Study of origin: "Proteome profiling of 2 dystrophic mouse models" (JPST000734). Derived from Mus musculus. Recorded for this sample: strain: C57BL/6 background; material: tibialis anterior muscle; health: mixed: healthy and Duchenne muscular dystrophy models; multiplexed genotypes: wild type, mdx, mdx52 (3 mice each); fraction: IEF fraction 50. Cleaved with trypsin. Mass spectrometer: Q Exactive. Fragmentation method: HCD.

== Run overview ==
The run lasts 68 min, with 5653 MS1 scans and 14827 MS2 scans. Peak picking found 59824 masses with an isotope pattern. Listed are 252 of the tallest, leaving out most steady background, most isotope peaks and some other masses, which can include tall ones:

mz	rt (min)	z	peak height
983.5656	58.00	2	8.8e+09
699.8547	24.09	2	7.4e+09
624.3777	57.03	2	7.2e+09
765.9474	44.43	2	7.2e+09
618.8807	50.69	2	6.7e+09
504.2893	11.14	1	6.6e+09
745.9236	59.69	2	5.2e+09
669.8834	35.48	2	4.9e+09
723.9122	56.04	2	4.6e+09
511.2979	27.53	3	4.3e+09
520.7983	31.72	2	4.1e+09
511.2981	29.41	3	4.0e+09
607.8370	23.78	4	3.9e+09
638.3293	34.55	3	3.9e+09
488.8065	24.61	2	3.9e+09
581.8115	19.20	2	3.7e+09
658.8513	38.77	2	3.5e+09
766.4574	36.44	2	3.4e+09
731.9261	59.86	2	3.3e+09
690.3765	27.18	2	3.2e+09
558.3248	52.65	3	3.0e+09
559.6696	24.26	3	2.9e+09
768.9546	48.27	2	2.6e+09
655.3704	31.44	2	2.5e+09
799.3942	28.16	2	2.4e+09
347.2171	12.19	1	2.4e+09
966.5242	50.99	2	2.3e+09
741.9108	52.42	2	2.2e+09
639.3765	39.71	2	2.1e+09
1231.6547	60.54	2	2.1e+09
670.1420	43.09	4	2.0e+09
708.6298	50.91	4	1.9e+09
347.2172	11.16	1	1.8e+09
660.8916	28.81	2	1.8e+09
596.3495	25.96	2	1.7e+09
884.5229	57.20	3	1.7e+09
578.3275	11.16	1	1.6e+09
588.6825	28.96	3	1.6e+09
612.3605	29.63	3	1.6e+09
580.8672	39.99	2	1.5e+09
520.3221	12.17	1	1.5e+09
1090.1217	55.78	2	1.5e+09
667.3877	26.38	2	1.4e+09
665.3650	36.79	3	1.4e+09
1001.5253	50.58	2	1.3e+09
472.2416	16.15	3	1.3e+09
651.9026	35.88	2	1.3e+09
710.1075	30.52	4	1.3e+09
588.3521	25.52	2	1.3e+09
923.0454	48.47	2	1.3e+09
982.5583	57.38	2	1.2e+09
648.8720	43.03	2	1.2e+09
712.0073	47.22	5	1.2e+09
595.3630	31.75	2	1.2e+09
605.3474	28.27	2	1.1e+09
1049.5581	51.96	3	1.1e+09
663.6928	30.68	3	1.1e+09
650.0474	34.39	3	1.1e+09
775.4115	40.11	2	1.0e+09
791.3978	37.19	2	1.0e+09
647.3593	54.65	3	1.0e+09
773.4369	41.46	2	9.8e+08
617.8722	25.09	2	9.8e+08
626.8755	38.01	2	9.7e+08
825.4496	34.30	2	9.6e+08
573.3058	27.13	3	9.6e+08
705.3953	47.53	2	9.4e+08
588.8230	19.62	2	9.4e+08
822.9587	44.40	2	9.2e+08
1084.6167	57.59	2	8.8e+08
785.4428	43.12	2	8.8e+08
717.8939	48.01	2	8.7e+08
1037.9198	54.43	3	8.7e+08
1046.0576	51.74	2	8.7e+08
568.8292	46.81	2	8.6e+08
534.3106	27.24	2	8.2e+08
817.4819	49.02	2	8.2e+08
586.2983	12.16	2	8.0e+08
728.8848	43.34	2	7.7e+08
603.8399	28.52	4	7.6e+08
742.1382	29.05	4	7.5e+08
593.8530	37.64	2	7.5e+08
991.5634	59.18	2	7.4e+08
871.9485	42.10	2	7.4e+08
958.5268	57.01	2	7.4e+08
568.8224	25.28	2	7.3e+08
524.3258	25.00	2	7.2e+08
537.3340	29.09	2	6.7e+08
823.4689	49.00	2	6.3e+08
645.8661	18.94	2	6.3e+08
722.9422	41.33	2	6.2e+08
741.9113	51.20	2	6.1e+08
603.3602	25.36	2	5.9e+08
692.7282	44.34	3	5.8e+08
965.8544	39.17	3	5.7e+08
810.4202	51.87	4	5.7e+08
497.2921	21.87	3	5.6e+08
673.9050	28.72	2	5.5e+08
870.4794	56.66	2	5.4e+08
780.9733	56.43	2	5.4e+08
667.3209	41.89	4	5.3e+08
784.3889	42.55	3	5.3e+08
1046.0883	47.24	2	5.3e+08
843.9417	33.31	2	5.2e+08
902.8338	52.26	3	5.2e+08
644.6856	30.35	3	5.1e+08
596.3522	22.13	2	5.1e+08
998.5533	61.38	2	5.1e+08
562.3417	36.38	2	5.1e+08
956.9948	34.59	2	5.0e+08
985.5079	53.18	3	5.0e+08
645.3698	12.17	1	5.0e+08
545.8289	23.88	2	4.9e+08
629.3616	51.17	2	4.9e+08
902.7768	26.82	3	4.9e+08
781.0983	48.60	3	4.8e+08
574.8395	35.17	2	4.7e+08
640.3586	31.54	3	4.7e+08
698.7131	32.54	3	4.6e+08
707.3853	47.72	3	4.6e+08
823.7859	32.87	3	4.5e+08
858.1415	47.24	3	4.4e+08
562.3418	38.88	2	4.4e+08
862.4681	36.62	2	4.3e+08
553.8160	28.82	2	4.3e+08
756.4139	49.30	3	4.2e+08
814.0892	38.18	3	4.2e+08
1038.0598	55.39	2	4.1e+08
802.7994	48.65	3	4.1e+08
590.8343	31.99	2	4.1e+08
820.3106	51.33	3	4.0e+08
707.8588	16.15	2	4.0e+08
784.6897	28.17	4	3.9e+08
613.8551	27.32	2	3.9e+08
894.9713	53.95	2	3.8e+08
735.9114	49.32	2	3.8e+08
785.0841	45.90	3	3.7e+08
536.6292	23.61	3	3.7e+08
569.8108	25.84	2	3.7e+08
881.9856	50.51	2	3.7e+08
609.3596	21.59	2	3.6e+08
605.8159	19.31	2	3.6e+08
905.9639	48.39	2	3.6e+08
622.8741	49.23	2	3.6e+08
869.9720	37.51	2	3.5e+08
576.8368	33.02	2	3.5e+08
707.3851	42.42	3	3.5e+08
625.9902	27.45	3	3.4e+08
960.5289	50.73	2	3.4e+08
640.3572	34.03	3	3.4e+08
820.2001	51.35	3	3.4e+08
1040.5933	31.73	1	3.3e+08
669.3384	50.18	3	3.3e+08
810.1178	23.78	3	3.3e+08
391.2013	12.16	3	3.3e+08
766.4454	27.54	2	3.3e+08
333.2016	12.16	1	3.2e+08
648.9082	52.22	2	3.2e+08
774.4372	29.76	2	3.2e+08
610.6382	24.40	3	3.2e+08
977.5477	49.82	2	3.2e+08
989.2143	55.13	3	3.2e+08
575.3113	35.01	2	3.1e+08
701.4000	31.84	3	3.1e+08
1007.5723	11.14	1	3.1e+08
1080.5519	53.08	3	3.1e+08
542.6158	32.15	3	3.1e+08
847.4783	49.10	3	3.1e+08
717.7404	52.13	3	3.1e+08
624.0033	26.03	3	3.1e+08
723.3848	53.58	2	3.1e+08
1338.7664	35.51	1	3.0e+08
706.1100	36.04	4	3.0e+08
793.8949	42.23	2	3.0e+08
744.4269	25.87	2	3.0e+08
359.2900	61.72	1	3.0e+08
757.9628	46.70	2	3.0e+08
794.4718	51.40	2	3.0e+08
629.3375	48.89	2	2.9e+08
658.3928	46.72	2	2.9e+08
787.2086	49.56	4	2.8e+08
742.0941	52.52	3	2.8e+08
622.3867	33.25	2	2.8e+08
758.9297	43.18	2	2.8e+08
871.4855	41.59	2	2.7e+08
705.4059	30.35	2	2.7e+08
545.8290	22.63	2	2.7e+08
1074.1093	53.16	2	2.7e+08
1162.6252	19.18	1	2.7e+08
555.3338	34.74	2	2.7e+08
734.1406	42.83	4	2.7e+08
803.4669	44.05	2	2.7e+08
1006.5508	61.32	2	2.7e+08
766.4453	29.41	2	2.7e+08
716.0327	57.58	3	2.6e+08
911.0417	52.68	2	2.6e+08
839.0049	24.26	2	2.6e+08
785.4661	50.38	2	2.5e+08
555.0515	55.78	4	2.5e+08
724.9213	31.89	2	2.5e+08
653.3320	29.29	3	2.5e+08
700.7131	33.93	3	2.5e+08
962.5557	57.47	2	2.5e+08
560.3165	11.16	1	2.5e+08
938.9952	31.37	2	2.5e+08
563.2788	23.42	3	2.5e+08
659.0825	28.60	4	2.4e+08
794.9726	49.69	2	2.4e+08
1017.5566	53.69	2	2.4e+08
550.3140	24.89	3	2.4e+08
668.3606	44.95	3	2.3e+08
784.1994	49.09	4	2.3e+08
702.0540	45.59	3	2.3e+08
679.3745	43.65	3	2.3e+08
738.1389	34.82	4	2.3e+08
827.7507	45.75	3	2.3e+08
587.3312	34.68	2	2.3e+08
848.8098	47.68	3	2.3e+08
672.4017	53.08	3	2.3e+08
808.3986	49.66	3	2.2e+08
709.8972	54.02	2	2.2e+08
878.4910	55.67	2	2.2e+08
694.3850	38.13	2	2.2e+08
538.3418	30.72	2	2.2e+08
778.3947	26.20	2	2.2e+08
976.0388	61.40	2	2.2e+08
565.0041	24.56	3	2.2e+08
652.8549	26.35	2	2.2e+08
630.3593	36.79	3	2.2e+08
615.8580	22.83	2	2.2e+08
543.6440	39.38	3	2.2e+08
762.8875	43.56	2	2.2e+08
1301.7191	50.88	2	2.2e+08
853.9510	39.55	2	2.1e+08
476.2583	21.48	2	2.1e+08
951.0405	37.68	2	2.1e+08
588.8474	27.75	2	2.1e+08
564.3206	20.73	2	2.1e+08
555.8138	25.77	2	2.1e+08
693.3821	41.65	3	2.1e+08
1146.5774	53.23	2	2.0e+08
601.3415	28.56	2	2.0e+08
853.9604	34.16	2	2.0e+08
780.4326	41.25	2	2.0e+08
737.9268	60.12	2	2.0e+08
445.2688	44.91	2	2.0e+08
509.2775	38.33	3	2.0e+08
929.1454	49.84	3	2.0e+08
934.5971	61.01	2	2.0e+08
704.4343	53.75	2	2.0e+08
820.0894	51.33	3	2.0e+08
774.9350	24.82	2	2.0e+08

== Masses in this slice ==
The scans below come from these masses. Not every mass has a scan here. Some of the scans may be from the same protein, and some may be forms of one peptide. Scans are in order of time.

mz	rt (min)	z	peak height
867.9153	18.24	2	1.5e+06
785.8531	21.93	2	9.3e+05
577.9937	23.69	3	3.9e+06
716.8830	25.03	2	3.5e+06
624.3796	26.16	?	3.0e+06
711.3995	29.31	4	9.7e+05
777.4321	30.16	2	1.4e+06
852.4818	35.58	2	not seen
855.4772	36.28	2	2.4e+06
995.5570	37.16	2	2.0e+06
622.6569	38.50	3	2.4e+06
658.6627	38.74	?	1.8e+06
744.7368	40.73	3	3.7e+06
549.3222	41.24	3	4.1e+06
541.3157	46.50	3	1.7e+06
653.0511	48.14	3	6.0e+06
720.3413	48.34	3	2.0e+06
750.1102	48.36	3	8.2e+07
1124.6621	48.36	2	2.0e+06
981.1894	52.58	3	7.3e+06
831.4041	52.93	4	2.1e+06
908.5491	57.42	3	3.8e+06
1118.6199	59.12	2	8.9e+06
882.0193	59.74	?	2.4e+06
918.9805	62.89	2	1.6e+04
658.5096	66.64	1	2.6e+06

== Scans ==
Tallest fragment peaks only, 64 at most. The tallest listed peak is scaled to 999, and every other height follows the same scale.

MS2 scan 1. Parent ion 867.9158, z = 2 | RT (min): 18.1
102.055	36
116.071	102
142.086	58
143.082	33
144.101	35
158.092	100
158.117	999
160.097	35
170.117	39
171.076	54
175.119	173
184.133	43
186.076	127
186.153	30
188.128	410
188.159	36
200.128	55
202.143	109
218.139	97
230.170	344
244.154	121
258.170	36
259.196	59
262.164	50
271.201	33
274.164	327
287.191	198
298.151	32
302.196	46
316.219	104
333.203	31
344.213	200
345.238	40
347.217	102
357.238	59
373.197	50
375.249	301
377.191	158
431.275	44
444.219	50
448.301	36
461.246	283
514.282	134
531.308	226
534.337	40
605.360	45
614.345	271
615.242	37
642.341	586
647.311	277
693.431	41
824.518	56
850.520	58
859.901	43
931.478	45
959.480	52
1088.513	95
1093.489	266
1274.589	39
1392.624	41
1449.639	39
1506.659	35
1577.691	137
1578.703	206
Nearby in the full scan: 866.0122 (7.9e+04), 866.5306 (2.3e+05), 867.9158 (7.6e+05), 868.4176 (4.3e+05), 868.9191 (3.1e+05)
Sequences that fit:
- [TMT6plex]-GGP[Oxidation]GQP[Oxidation]GFEGEQGTR (75%)
- something unlisted (25%)
Peak labels:
102.055,immonium E
158.092,y1-NH3
175.119,y1
230.170,intact tag
259.196,a1
287.191,b1
316.219,a2
344.213,b2
444.219,y4-NH3
461.246,y4
514.282,b4
614.345,a5
642.341,b5
647.311,y6
931.478,a8
959.480,b8
1088.513,b9
1093.489,y10
1274.589,b11

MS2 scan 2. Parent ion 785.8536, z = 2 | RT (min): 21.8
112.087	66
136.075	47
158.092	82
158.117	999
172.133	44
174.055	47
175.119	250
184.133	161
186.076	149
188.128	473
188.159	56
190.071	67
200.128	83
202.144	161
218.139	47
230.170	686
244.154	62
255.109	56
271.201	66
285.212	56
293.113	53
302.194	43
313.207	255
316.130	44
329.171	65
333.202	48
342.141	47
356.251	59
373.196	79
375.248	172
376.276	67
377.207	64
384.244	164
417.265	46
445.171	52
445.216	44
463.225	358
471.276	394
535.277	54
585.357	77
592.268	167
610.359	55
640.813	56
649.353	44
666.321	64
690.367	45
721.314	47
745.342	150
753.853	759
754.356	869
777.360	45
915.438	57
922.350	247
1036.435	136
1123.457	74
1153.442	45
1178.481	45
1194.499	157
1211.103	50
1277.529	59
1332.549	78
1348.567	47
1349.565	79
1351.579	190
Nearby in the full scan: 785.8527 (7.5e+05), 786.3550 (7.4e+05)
Sequences that fit:
- [TMT6plex]-M[Oxidation]ASPW[Dioxidation]EESSNR (90%)
Peak labels:
112.087,immonium R-NH3
158.092,y1-NH3
175.119,y1
230.170,intact tag
377.207,b1
384.244,b2-CH4SO
445.216,y4-H2O
463.225,y4
471.276,b3-CH4SO
535.277,b3
592.268,y5
721.314,y6
753.853,precursor-CH4SO(2+)
754.356,precursor-CH4SO(2+) isotope
915.438,b6-CH4SO
922.350,y7-NH3
1036.435,y8
1123.457,y9
1194.499,y10

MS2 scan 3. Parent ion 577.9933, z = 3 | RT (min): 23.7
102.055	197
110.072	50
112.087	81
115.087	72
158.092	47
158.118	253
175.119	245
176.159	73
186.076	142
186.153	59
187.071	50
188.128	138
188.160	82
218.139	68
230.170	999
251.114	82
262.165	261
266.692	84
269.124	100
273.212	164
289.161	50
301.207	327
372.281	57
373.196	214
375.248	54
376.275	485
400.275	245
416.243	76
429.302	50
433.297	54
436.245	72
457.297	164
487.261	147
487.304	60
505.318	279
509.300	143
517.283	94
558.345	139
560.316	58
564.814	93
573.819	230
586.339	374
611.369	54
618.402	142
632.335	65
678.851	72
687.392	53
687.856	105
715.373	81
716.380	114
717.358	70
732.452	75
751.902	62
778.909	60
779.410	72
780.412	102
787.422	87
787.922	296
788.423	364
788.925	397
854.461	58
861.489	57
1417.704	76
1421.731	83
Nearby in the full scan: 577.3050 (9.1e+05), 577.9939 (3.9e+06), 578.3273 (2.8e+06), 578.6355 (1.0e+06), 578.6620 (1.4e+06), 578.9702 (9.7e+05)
Sequences that fit:
- [TMT6plex]-AVGEERENLEK[TMT6plex] (99%)
Peak labels:
102.055,immonium E
112.087,immonium R-NH3
230.170,intact tag
273.212,a1
301.207,b1
372.281,a2
376.275,y1
400.275,b2
429.302,a3
436.245,b6(2+)
457.297,b3
487.304,y2-H2O
505.318,y2
509.300,y6(2+)
558.345,a4
564.814,y7-H2O(2+)
573.819,y7(2+)
586.339,b4
618.402,y3
678.851,b10(2+)
716.380,y10(2+)
854.461,b6-NH3
861.489,y5

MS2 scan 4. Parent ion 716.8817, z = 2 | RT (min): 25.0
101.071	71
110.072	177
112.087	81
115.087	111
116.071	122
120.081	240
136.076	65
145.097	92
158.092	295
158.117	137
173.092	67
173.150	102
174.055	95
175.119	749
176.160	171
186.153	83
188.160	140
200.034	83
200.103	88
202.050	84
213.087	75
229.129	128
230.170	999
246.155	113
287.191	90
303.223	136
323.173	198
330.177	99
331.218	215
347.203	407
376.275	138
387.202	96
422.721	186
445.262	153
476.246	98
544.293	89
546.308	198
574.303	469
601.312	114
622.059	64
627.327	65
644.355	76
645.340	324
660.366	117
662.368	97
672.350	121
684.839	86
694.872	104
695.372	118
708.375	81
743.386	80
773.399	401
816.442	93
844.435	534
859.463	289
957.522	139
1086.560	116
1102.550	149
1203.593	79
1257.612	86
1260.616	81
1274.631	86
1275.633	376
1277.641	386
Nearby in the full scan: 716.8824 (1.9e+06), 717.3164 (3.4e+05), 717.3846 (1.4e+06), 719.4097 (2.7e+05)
Sequences that fit:
- [TMT6plex]-TNEAQAIETAR (99%)
Peak labels:
101.071,immonium Q
112.087,immonium R-NH3
145.097,int. TA-CO
158.092,y1-NH3
173.092,int. TA
175.119,y1
200.103,int. AQ
229.129,y2-NH3
230.170,intact tag
246.155,y2
303.223,a1
330.177,y3-NH3
331.218,b1
347.203,y3
445.262,b2
476.246,y4
546.308,a3
574.303,b3
627.327,b4-H2O
645.340,b4
660.366,y6
708.375,precursor-NH3(2+)
773.399,b5
816.442,a6
844.435,b6
859.463,y8
957.522,b7
1086.560,b8
1102.550,y10

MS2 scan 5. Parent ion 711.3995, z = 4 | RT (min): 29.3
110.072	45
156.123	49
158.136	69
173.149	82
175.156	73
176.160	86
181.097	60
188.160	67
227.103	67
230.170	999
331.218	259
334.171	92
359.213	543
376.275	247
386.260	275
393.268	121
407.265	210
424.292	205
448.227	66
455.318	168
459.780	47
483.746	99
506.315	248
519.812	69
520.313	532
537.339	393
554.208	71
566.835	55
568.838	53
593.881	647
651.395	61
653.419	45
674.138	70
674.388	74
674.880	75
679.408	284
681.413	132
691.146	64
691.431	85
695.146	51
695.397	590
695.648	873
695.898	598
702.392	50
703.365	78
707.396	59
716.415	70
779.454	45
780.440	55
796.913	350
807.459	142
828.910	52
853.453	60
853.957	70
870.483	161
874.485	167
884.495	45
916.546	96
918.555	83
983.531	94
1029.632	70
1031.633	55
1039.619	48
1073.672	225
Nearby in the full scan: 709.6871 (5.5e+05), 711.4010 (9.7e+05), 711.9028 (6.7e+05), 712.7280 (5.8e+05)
Sequences that fit:
- [TMT6plex]-EPK[TMT6plex]PEPM[Oxidation]EEDLPENK[TMT6plex]K[TMT6plex] (99%)
Peak labels:
230.170,intact tag
331.218,a1
359.213,b1
376.275,y1
407.265,b3(2+)
424.292,y3(2+)
520.313,b5(2+)
537.339,y5(2+)
568.838,b6(2+)
593.881,y6(2+)
651.395,y7(2+)
681.413,int. PK[TMT6plex]PE
695.397,precursor-CH4SO(4+)
695.648,precursor-CH4SO(4+) isotope
695.898,precursor-CH4SO(4+) 2nd isotope
707.396,y8-NH3(2+)
780.440,y9(2+)
828.910,b10(2+)
853.957,y10(2+)
1039.619,b5
1073.672,y5

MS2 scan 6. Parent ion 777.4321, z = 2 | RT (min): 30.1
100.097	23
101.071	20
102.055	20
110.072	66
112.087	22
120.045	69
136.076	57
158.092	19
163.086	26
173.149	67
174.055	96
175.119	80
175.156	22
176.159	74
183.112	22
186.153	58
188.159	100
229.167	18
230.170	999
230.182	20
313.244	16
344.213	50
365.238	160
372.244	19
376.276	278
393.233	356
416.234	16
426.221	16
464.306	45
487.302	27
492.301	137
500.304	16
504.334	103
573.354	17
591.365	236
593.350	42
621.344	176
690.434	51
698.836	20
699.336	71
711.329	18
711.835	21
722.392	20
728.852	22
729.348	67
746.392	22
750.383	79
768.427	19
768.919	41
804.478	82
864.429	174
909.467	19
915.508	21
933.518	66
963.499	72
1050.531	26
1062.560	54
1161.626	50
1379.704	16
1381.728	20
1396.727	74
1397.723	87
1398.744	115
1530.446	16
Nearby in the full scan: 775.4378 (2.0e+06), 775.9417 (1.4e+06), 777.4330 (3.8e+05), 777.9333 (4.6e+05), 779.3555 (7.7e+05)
Sequences that fit:
- [TMT6plex]-YVEENVSQK[TMT6plex] (99%)
Peak labels:
101.071,immonium Q
102.055,immonium E
136.076,immonium Y
230.170,intact tag
365.238,a1
376.276,y1
393.233,b1
464.306,a2
492.301,b2
504.334,y2
573.354,y3-H2O
591.365,y3
593.350,a3
621.344,b3
690.434,y4
722.392,a4
750.383,b4
768.427,precursor-H2O(2+)
768.919,precursor-NH3(2+)
804.478,y5
864.429,b5
915.508,y6-H2O
933.518,y6
963.499,b6
1050.531,b7
1062.560,y7
1161.626,y8

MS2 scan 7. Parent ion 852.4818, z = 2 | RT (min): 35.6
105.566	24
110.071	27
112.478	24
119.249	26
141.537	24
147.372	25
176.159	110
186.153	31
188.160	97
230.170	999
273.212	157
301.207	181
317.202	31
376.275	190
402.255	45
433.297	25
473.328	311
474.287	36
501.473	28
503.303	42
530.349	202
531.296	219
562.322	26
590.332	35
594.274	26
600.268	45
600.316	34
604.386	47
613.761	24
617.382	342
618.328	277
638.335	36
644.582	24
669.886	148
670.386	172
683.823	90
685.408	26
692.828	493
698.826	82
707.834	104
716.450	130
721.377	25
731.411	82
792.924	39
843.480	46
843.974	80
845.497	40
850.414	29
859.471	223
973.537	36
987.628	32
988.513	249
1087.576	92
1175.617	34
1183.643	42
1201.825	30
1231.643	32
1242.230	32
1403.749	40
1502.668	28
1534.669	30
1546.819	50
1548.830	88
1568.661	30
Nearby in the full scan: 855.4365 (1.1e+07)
Sequences that fit:
- [TMT6plex]-ATESLQEVSGPK[TMT6plex] (99%)
Peak labels:
230.170,intact tag
273.212,a1
301.207,b1
376.275,y1
402.255,b2
473.328,y2
503.303,a3
530.349,y3
531.296,b3
590.332,a4
600.316,b4-H2O
617.382,y4
618.328,b4
716.450,y5
731.411,b5
843.480,precursor-H2O(2+)
843.974,precursor-NH3(2+)
845.497,y6
859.471,b6
988.513,b7
1087.576,b8
1231.643,b10
1403.749,y11

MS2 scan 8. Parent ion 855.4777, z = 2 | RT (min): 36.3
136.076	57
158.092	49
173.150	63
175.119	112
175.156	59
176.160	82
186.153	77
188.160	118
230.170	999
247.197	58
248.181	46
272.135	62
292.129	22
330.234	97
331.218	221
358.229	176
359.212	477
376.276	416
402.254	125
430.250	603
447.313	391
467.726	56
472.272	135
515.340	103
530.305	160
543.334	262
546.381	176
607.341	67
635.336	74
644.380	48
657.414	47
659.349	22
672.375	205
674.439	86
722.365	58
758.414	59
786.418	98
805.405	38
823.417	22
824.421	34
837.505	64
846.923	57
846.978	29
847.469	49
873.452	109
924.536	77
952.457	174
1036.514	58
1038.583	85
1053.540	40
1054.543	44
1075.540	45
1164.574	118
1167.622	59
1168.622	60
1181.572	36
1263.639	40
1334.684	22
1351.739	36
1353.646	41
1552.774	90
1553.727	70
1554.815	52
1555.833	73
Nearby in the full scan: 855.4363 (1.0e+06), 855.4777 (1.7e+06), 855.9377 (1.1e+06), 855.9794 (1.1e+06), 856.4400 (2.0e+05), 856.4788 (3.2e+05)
Sequences that fit:
- [TMT6plex]-EAIENSYQVAK[TMT6plex] (99%)
Peak labels:
136.076,immonium Y
230.170,intact tag
292.129,int. YQ
331.218,a1
359.212,b1
376.276,y1
402.254,a2
430.250,b2
447.313,y2
515.340,a3
543.334,b3
546.381,y3
644.380,a4
657.414,y4-NH3
672.375,b4
674.439,y4
786.418,b5
837.505,y5
873.452,b6
924.536,y6
1036.514,b7
1038.583,y7
1164.574,b8
1167.622,y8
1168.622,y8 isotope
1263.639,b9
1334.684,b10
1351.739,y10

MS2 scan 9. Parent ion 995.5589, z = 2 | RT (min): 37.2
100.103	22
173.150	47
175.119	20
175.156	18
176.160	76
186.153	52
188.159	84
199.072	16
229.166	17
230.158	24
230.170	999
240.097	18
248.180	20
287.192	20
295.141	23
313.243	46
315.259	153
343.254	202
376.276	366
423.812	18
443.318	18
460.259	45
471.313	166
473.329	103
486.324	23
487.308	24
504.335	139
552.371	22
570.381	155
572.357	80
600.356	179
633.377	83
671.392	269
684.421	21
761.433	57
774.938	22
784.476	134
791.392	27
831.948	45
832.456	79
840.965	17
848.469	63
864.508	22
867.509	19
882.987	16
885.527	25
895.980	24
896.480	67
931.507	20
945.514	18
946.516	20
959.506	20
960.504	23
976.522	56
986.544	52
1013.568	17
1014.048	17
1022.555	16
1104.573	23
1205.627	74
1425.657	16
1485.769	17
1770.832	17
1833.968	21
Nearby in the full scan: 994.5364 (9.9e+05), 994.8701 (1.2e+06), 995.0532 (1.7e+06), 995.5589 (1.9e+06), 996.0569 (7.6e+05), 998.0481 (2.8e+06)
Sequences that fit:
- [TMT6plex]-IQEALTQQSQEQK[TMT6plex] via the M+1 peak (99%)
Peak labels:
230.170,intact tag
315.259,a1
343.254,b1
376.276,y1
443.318,a2
471.313,b2
486.324,y2-H2O
487.308,y2-NH3
504.335,y2
572.357,a3
600.356,b3
633.377,y3
671.392,b4
761.433,y4
784.476,b5
848.469,y5
867.509,b6-H2O
885.527,b6
959.506,y6-NH3
960.504,y6-NH3 isotope
976.522,y6
986.544,precursor-NH3(2+)
1013.568,b7
1104.573,y7
1205.627,y8
1485.769,b11

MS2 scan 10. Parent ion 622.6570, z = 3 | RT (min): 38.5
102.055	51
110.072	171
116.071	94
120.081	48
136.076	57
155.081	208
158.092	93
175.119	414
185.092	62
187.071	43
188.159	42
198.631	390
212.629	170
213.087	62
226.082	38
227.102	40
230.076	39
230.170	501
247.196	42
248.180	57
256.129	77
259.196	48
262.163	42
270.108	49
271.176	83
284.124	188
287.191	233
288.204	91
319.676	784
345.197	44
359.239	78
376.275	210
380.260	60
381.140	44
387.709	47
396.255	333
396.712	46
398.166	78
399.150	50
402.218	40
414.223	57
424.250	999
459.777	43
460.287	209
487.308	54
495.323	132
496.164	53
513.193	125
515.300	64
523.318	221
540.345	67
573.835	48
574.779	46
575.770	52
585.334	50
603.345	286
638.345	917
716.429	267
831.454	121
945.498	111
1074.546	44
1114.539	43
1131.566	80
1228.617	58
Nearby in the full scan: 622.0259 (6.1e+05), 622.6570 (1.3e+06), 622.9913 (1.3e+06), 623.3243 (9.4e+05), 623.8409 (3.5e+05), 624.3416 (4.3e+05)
Sequences that fit:
- [TMT6plex]-GHVDPGENDLE[Methyl]TALR (90%)
Peak labels:
102.055,immonium E
110.072,immonium H
155.081,int. PG
158.092,y1-NH3
175.119,y1
185.092,int. DP-CO
187.071,int. GE
212.629,b2(2+)
213.087,int. DP
230.076,int. ND
230.170,intact tag
259.196,a1
262.163,b3(2+)
270.108,int. DPG
271.176,y2-NH3
284.124,int. PGE
287.191,b1
288.204,y2
319.676,b4(2+)
359.239,y3
387.709,b6-H2O(2+)
396.255,a2
396.712,b6(2+)
398.166,int. PGEN
399.150,int. DPGE
424.250,b2
460.287,y4
495.323,a3
513.193,int. PGEND
523.318,b3
575.770,b9(2+)
585.334,y5-H2O
603.345,y5
638.345,b4
716.429,y6
831.454,y7
945.498,y8
1074.546,y9
1114.539,y10-NH3
1131.566,y10
1228.617,y11

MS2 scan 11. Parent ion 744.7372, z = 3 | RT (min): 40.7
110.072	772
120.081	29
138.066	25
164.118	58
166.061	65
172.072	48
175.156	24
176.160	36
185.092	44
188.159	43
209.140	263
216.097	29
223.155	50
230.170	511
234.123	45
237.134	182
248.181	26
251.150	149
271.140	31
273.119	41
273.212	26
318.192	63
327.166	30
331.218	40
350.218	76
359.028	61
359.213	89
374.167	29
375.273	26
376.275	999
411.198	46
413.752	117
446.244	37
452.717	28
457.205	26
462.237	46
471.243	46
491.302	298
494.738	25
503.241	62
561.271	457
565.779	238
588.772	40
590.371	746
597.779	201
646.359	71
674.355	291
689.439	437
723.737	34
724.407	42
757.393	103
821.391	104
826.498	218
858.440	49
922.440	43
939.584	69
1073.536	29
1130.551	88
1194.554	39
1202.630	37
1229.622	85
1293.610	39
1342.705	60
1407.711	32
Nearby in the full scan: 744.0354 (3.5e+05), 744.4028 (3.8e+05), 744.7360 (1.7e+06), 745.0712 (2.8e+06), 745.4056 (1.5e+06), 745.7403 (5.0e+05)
Sequences that fit:
- [TMT6plex]-ESDIM[Oxidation]TTNGVIHVVDK[TMT6plex] (99%)
Peak labels:
110.072,immonium H
172.072,int. NG
209.140,int. HV-CO
216.097,int. TN
223.155,int. IH-CO
230.170,intact tag
237.134,int. HV
251.150,int. IH
271.140,int. NGV
273.119,int. TNG
331.218,a1
350.218,int. VIH
359.213,b1
374.167,int. TTNG
376.275,y1
413.752,y5(2+)
446.244,b2
491.302,y2
561.271,b3
590.371,y3
646.359,a4
674.355,b4
689.439,y4
757.393,b5-CH4SO
821.391,b5
826.498,y5
858.440,b6-CH4SO
922.440,b6
939.584,y6
1073.536,b8-CH4SO
1130.551,b9-CH4SO
1194.554,b9
1229.622,b10-CH4SO
1293.610,b10
1342.705,b11-CH4SO

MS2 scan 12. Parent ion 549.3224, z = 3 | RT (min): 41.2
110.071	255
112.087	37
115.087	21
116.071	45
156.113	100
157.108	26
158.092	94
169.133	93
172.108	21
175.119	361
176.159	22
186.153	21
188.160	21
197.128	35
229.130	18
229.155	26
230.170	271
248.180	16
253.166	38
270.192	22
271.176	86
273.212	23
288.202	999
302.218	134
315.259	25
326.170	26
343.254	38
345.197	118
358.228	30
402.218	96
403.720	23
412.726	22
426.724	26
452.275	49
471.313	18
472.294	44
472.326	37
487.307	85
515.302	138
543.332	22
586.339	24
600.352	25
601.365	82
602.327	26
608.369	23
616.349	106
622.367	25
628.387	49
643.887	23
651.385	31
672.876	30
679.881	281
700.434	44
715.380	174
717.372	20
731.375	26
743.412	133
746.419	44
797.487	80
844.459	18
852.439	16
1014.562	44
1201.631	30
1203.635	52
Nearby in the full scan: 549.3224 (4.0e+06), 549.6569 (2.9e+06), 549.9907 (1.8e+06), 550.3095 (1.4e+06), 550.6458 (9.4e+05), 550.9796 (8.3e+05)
Sequences that fit:
- [TMT6plex]-DGIIDK[TMT6plex]E[Methyl]DLR (85%)
- something unlisted (15%)
Peak labels:
112.087,immonium R-NH3
157.108,y1-H2O
158.092,y1-NH3
175.119,y1
230.170,intact tag
270.192,y2-H2O
271.176,y2-NH3
288.202,y2
345.197,b1
402.218,b2
452.275,y5(2+)
487.307,a3
515.302,b3
616.349,int. DK[TMT6plex]E[Methyl]
622.367,b7(2+)
628.387,b4
651.385,y9(2+)
679.881,b8(2+)
731.375,int. DK[TMT6plex]E[Methyl]D
743.412,b5

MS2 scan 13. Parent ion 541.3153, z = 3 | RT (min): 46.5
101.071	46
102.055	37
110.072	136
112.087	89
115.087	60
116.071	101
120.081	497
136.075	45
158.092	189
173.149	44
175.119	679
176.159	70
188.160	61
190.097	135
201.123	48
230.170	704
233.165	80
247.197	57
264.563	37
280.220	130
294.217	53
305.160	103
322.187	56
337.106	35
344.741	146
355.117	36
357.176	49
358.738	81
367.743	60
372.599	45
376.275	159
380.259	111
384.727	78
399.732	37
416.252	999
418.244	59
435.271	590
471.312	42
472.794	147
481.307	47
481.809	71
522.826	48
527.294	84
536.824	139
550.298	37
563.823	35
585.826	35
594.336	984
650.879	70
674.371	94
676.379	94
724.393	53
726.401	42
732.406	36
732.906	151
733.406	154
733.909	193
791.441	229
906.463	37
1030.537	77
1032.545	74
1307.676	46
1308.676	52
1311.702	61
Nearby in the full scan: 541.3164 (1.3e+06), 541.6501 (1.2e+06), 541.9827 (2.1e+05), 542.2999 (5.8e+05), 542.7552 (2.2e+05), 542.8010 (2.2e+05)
Sequences that fit:
- [TMT6plex]-K[TMT6plex]Q[Deamidated]DLQDLFR (99%)
Peak labels:
101.071,immonium Q
112.087,immonium R-NH3
120.081,immonium F
158.092,y1-NH3
175.119,y1
230.170,intact tag
294.217,b1(2+)
305.160,y2-NH3
322.187,y2
357.176,int. DLQ
358.738,b2(2+)
416.252,b3(2+)
418.244,y3-NH3
435.271,y3
472.794,b4(2+)
536.824,b5(2+)
550.298,y4
585.826,b6-NH3(2+)
594.336,b6(2+)
650.879,b7(2+)
791.441,y6
906.463,y7

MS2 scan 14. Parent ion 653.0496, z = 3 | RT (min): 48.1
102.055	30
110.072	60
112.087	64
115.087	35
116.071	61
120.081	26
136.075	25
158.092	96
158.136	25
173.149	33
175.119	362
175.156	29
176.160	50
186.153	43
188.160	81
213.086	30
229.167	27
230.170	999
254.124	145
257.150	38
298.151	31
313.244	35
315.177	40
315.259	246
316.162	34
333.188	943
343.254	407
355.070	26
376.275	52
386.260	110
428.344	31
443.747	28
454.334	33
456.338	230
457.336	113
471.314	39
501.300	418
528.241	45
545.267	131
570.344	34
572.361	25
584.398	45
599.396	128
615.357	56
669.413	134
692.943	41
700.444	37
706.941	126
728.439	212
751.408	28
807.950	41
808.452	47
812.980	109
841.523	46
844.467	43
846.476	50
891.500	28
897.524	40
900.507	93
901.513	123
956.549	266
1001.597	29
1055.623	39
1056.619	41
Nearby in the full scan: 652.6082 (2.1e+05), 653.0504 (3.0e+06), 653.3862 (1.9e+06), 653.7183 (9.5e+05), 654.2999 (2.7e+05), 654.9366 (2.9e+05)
Sequences that fit:
- [TMT6plex]-IIE[Methyl]ELDVK[TMT6plex]PDGTR (90%)
Peak labels:
102.055,immonium E
112.087,immonium R-NH3
158.092,y1-NH3
175.119,y1
213.086,int. PD
230.170,intact tag
257.150,int. IE[Methyl]
315.177,y3-H2O
315.259,a1
316.162,y3-NH3
333.188,y3
343.254,b1
428.344,a2
456.338,b2
457.336,int. VK[TMT6plex]
501.300,y7(2+)
528.241,y5-NH3
545.267,y5
570.344,int. K[TMT6plex]PD
572.361,int. DVK[TMT6plex]
599.396,b3
615.357,y9(2+)
669.413,int. DVK[TMT6plex]P
700.444,a4
706.941,b8(2+)
728.439,b4
751.408,y11(2+)
807.950,y12(2+)
808.452,y12(2+) isotope
812.980,b10(2+)
841.523,b5
956.549,b6
1001.597,y7
1055.623,b7
1056.619,b7 isotope

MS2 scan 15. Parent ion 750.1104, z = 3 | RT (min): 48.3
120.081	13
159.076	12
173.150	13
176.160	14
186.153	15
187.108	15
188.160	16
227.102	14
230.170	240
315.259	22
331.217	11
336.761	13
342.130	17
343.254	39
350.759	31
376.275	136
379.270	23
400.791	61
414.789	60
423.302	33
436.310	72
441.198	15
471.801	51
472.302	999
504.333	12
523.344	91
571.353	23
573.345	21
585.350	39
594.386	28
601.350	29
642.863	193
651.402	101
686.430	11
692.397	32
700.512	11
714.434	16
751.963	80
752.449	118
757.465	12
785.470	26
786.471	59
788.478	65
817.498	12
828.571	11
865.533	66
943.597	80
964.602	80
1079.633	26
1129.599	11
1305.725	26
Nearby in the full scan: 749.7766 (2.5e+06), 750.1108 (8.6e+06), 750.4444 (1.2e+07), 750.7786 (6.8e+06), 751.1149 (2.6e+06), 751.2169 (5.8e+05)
Sequences that fit:
- [TMT6plex]-LK[TMT6plex]GADPEDVITGAFK[TMT6plex] (99%)
Peak labels:
120.081,immonium F
159.076,int. TG
227.102,int. PE
230.170,intact tag
315.259,a1
342.130,int. DPE
343.254,b1
350.759,b2(2+)
376.275,y1
379.270,b3(2+)
414.789,b4(2+)
441.198,int. PEDV
472.302,b5(2+)
523.344,y2
585.350,b7(2+)
594.386,y3
601.350,int. K[TMT6plex]GAD
642.863,b8(2+)
651.402,y4
692.397,b9(2+)
700.512,b2
752.449,y5
828.571,b4
865.533,y6
943.597,b5
964.602,y7
1079.633,y8
1305.725,y10

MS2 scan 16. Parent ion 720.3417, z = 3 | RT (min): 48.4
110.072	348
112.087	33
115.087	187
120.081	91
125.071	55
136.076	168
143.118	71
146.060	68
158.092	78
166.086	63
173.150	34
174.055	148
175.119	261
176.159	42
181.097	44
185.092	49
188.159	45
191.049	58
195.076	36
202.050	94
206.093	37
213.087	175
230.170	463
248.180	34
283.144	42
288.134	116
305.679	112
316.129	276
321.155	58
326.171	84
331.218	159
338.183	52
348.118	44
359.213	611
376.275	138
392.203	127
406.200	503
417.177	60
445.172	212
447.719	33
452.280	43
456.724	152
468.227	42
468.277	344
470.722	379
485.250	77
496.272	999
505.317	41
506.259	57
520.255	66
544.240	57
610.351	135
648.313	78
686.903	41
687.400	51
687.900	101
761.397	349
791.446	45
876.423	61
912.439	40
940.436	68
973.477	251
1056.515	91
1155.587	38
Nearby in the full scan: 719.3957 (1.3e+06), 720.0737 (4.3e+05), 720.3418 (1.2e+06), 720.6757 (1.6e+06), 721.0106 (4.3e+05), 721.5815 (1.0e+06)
Sequences that fit:
- [TMT6plex]-EHPW[Dioxidation]EVM[Oxidation]PDLYFYR (90%)
Peak labels:
110.072,immonium H
112.087,immonium R-NH3
120.081,immonium F
136.076,immonium Y
158.092,y1-NH3
175.119,y1
185.092,int. PD-CO
213.087,int. PD
230.170,intact tag
288.134,int. PW[Dioxidation]-CO
316.129,int. PW[Dioxidation]
321.155,y2-NH3
326.171,int. PDL
331.218,a1
338.183,y2
348.118,int. W[Dioxidation]E
359.213,b1
406.200,b4(2+)
445.172,int. PW[Dioxidation]E
468.227,y3-NH3
468.277,a2
470.722,b5(2+)
485.250,y3
496.272,b2
520.255,b6(2+)
544.240,int. PW[Dioxidation]EV
648.313,y4
761.397,y5
876.423,y6
912.439,a5
940.436,b5
973.477,y7
1056.515,y8-CH4SO
1155.587,y9-CH4SO

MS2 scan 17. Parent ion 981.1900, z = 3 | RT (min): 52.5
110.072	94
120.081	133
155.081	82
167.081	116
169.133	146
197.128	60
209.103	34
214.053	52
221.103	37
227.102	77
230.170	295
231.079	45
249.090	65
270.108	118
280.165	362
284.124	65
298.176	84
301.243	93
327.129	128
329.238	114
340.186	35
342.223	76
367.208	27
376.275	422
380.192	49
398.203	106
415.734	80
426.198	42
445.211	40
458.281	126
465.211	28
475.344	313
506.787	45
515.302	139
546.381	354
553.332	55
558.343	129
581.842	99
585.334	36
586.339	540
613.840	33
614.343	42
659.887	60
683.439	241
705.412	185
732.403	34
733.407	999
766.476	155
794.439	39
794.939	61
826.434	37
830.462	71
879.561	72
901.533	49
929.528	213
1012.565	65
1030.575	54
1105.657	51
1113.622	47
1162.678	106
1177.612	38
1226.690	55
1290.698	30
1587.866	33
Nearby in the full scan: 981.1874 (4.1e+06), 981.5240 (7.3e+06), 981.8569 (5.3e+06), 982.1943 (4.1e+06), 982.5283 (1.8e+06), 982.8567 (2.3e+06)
Sequences that fit:
- [TMT6plex]-VEGAFPVTM[Oxidation]LPGDGVGPELM[Oxidation]HAVK[TMT6plex] (98%)
Peak labels:
110.072,immonium H
120.081,immonium F
155.081,int. PG
169.133,int. PV-CO
197.128,int. PV
209.103,int. HA
227.102,int. PE
230.170,intact tag
231.079,int. TM[Oxidation]-H2O
249.090,int. TM[Oxidation]
270.108,int. PGD
280.165,int. PVT-H2O
284.124,int. GPE
298.176,int. PVT
301.243,a1
327.129,int. PGDG
329.238,b1
340.186,int. PEL
342.223,y4(2+)
376.275,y1
426.198,int. PGDGV
445.211,int. PVTM[Oxidation]
458.281,b2
475.344,y2
515.302,b3
546.381,y3
553.332,y8-CH4SO(2+)
558.343,a4
581.842,y9-CH4SO(2+)
585.334,y8(2+)
586.339,b4
613.840,y9(2+)
614.343,y9(2+) isotope
683.439,y4
705.412,a5
733.407,b5
766.476,y5-CH4SO
794.439,y14-CH4SO(2+)
794.939,y14-CH4SO(2+) isotope
826.434,y14(2+)
830.462,b6
879.561,y6-CH4SO
901.533,a7
929.528,b7
1012.565,b8-H2O
1030.575,b8
1105.657,y8-CH4SO
1162.678,y9-CH4SO
1177.612,b9
1226.690,b10-CH4SO
1290.698,b10
1587.866,y14-CH4SO

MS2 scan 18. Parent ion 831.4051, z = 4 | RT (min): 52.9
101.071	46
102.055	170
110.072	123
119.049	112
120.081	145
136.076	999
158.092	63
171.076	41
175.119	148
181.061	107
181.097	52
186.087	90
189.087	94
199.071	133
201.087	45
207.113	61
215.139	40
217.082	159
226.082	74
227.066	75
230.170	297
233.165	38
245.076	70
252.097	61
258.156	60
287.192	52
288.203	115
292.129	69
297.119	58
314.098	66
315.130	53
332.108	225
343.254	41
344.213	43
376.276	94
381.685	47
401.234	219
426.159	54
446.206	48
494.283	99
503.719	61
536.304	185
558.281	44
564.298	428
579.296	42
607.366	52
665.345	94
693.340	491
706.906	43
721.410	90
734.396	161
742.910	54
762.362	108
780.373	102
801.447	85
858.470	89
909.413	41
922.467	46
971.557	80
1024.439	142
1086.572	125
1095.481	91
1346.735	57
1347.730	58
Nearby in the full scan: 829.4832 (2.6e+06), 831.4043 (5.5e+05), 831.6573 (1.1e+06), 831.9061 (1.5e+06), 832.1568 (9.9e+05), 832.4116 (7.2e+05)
Sequences that fit:
- [TMT6plex]-GGGYESEDAYQNAELVFLDIHNIHVM[Oxidation]R (90%)
Peak labels:
101.071,immonium Q
102.055,immonium E
110.072,immonium H
120.081,immonium F
136.076,immonium Y
158.092,y1-NH3
175.119,y1
186.087,int. NA
189.087,int. ES-CO
199.071,int. ES-H2O
201.087,int. AE
217.082,int. ES
227.066,int. ED-H2O
230.170,intact tag
245.076,int. ED
258.156,y2-CH4SO
287.192,b1
292.129,int. YQ
297.119,int. NAE-H2O
314.098,int. SED-H2O
315.130,int. NAE
332.108,int. SED
344.213,b2
401.234,b3
494.283,y4-CH4SO
536.304,a4
558.281,y4
564.298,b4
607.366,y5-CH4SO
665.345,a5
693.340,b5
721.410,y6-CH4SO
762.362,b6-H2O
780.373,b6
858.470,y7-CH4SO
909.413,b7
922.467,y7
971.557,y8-CH4SO
1024.439,b8
1086.572,y9-CH4SO
1095.481,b9
1346.735,y11-CH4SO
1347.730,y11-CH4SO isotope

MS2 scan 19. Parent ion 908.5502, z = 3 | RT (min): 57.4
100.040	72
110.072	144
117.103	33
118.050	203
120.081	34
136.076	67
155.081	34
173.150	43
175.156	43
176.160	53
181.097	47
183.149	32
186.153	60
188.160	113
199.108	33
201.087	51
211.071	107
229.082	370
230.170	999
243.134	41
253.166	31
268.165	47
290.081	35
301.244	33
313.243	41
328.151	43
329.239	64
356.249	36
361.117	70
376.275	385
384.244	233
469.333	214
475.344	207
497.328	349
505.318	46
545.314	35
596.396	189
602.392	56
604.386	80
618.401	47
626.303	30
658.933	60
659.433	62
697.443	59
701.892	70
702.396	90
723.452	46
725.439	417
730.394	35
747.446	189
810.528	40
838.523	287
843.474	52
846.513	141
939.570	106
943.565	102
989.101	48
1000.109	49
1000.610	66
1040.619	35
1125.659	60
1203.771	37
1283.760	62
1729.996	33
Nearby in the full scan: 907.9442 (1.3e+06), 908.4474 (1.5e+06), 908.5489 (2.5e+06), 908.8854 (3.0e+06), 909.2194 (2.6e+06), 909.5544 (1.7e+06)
Sequences that fit:
- [TMT6plex]-PGIVELPTLEELK[TMT6plex]VE[Methyl]EVK[TMT6plex] (50%)
- [TMT6plex]-PGIVELPTLEELK[TMT6plex]VEE[Methyl]VK[TMT6plex] (40%)
Peak labels, assuming the first:
181.097,int. PT-H2O
199.108,int. PT
230.170,intact tag
243.134,int. EL
356.249,a2
376.275,y1
384.244,b2
469.333,a3
475.344,y2
497.328,b3
596.396,b4
602.392,y6(2+)
604.386,y3
658.933,y7(2+)
659.433,y7(2+) isotope
697.443,a5
723.452,y8(2+)
725.439,b5
747.446,y4
810.528,a6
838.523,b6
846.513,y5
939.570,b13(2+)
943.565,y12(2+)
989.101,b14(2+)
1000.109,y13(2+)
1000.610,y13(2+) isotope
1203.771,y6

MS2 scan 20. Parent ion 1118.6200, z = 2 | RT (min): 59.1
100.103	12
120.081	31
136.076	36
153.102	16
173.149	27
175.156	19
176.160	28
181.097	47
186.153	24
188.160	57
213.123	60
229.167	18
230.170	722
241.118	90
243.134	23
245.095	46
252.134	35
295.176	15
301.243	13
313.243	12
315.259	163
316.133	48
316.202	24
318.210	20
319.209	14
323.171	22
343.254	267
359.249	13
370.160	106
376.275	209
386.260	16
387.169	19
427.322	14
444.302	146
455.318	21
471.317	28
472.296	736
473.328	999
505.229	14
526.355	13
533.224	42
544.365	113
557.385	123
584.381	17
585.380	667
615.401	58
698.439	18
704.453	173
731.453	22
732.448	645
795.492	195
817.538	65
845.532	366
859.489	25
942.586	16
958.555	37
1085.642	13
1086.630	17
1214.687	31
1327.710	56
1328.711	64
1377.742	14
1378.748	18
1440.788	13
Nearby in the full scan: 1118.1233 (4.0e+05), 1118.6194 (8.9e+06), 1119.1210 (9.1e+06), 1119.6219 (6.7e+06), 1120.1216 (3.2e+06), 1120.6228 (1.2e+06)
Sequences that fit:
- [TMT6plex]-LELFLPE[Methyl]EYPM[Oxidation]AAPK[TMT6plex] (80%)
- [TMT6plex]-LELFLPE[Methyl]EYP[Oxidation]MAAPK[TMT6plex] (5%)
- something unlisted (15%)
Peak labels, assuming the first:
120.081,immonium F
136.076,immonium Y
213.123,int. PE[Methyl]-CO
230.170,intact tag
241.118,int. PE[Methyl]
243.134,int. EL
245.095,int. PM[Oxidation]
315.259,a1
316.133,int. PM[Oxidation]A
343.254,b1
359.249,y1-NH3
370.160,int. PE[Methyl]E
376.275,y1
387.169,int. PM[Oxidation]AA
444.302,a2
455.318,y2-H2O
472.296,b2
473.328,y2
526.355,y3-H2O
533.224,int. PE[Methyl]EY
544.365,y3
557.385,a3
585.380,b3
615.401,y4
698.439,y5-CH4SO
704.453,a4
732.448,b4
795.492,y6-CH4SO
817.538,a5
845.532,b5
859.489,y6
942.586,b6
958.555,y7-CH4SO
1085.642,b7
1214.687,b8
1327.710,y10-CH4SO
1328.711,y10-CH4SO isotope
1377.742,b9
1378.748,b9 isotope
1440.788,y11-CH4SO

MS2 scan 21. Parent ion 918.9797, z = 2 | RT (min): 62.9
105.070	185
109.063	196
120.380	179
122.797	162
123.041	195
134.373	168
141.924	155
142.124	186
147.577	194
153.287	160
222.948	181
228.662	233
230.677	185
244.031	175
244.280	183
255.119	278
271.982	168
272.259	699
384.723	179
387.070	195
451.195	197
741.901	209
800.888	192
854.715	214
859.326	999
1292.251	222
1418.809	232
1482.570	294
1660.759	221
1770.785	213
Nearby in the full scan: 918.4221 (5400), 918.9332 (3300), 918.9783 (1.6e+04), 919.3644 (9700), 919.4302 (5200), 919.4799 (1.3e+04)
Sequences that fit: not identified

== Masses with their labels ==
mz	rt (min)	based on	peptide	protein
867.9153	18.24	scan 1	[TMT6plex]-GGP[Oxidation]GQP[Oxidation]GFEGEQGTR (uncertain)	Col6a3, if the peptide is right
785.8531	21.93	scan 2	[TMT6plex]-M[Oxidation]ASPW[Dioxidation]EESSNR	Palmd
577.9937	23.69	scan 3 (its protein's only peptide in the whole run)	[TMT6plex]-AVGEERENLEK[TMT6plex]	Ccdc91 (rests on one peptide)
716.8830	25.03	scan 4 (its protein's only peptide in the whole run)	[TMT6plex]-TNEAQAIETAR	Ube2n (rests on one peptide)
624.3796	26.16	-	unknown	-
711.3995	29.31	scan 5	[TMT6plex]-EPK[TMT6plex]PEPM[Oxidation]EEDLPENK[TMT6plex]K[TMT6plex]	Stip1
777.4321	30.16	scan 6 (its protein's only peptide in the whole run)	[TMT6plex]-YVEENVSQK[TMT6plex]	Slc9a2 (rests on one peptide)
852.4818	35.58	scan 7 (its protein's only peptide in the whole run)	[TMT6plex]-ATESLQEVSGPK[TMT6plex]	Oxr1 (rests on one peptide)
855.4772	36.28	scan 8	[TMT6plex]-EAIENSYQVAK[TMT6plex]	Cpt1b
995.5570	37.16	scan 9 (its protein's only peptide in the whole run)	[TMT6plex]-IQEALTQQSQEQK[TMT6plex] via the M+1 peak	Ccdc91 (rests on one peptide)
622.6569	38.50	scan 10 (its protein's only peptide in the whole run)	[TMT6plex]-GHVDPGENDLE[Methyl]TALR	Nudt2 (rests on one peptide)
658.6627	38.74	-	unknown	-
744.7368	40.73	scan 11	[TMT6plex]-ESDIM[Oxidation]TTNGVIHVVDK[TMT6plex]	Postn
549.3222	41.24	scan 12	[TMT6plex]-DGIIDK[TMT6plex]E[Methyl]DLR	Myl11
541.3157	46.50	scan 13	[TMT6plex]-K[TMT6plex]Q[Deamidated]DLQDLFR	Cpt1b
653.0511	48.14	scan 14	[TMT6plex]-IIE[Methyl]ELDVK[TMT6plex]PDGTR	Col6a3
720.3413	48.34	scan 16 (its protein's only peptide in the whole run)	[TMT6plex]-EHPW[Dioxidation]EVM[Oxidation]PDLYFYR	Rpsa (rests on one peptide)
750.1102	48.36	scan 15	[TMT6plex]-LK[TMT6plex]GADPEDVITGAFK[TMT6plex]	Myl11
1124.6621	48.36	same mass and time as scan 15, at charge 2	[TMT6plex]-LK[TMT6plex]GADPEDVITGAFK[TMT6plex]	Myl11
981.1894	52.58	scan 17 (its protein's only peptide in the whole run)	[TMT6plex]-VEGAFPVTM[Oxidation]LPGDGVGPELM[Oxidation]HAVK[TMT6plex]	Idh3b (rests on one peptide)
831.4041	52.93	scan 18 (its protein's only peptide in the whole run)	[TMT6plex]-GGGYESEDAYQNAELVFLDIHNIHVM[Oxidation]R	Mtmr2 (rests on one peptide)
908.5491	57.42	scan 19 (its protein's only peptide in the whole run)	[TMT6plex]-PGIVELPTLEELK[TMT6plex]VE[Methyl]EVK[TMT6plex] (site uncertain)	Ndufa8 (rests on one peptide)
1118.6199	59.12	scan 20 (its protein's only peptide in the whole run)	[TMT6plex]-LELFLPE[Methyl]EYPM[Oxidation]AAPK[TMT6plex] (site uncertain)	Ube2n (rests on one peptide)
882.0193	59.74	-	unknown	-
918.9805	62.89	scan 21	unknown	-
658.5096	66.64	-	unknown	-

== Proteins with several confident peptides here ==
- Scans 3 and 9: 2 peptides of Coiled-coil domain-containing protein 91 (Ccdc91, Q9D8L5). These scans cover residues 274-286 and 322-332 of its 442 residues.
- Scans 4 and 20: 2 peptides of Ubiquitin-conjugating enzyme E2 N (Ube2n, P61089). These scans cover residues 54-68 and 131-141 of its 152 residues.
- Scans 8 and 13: 2 peptides of Carnitine O-palmitoyltransferase 1, muscle isoform (Cpt1b, Q924X2). These scans cover residues 528-538 and 626-634 of its 772 residues.
- Scans 12 and 15: 2 peptides of Myosin regulatory light chain 11 (Myl11, P97457). These scans cover residues 42-51 and 91-105 of its 169 residues.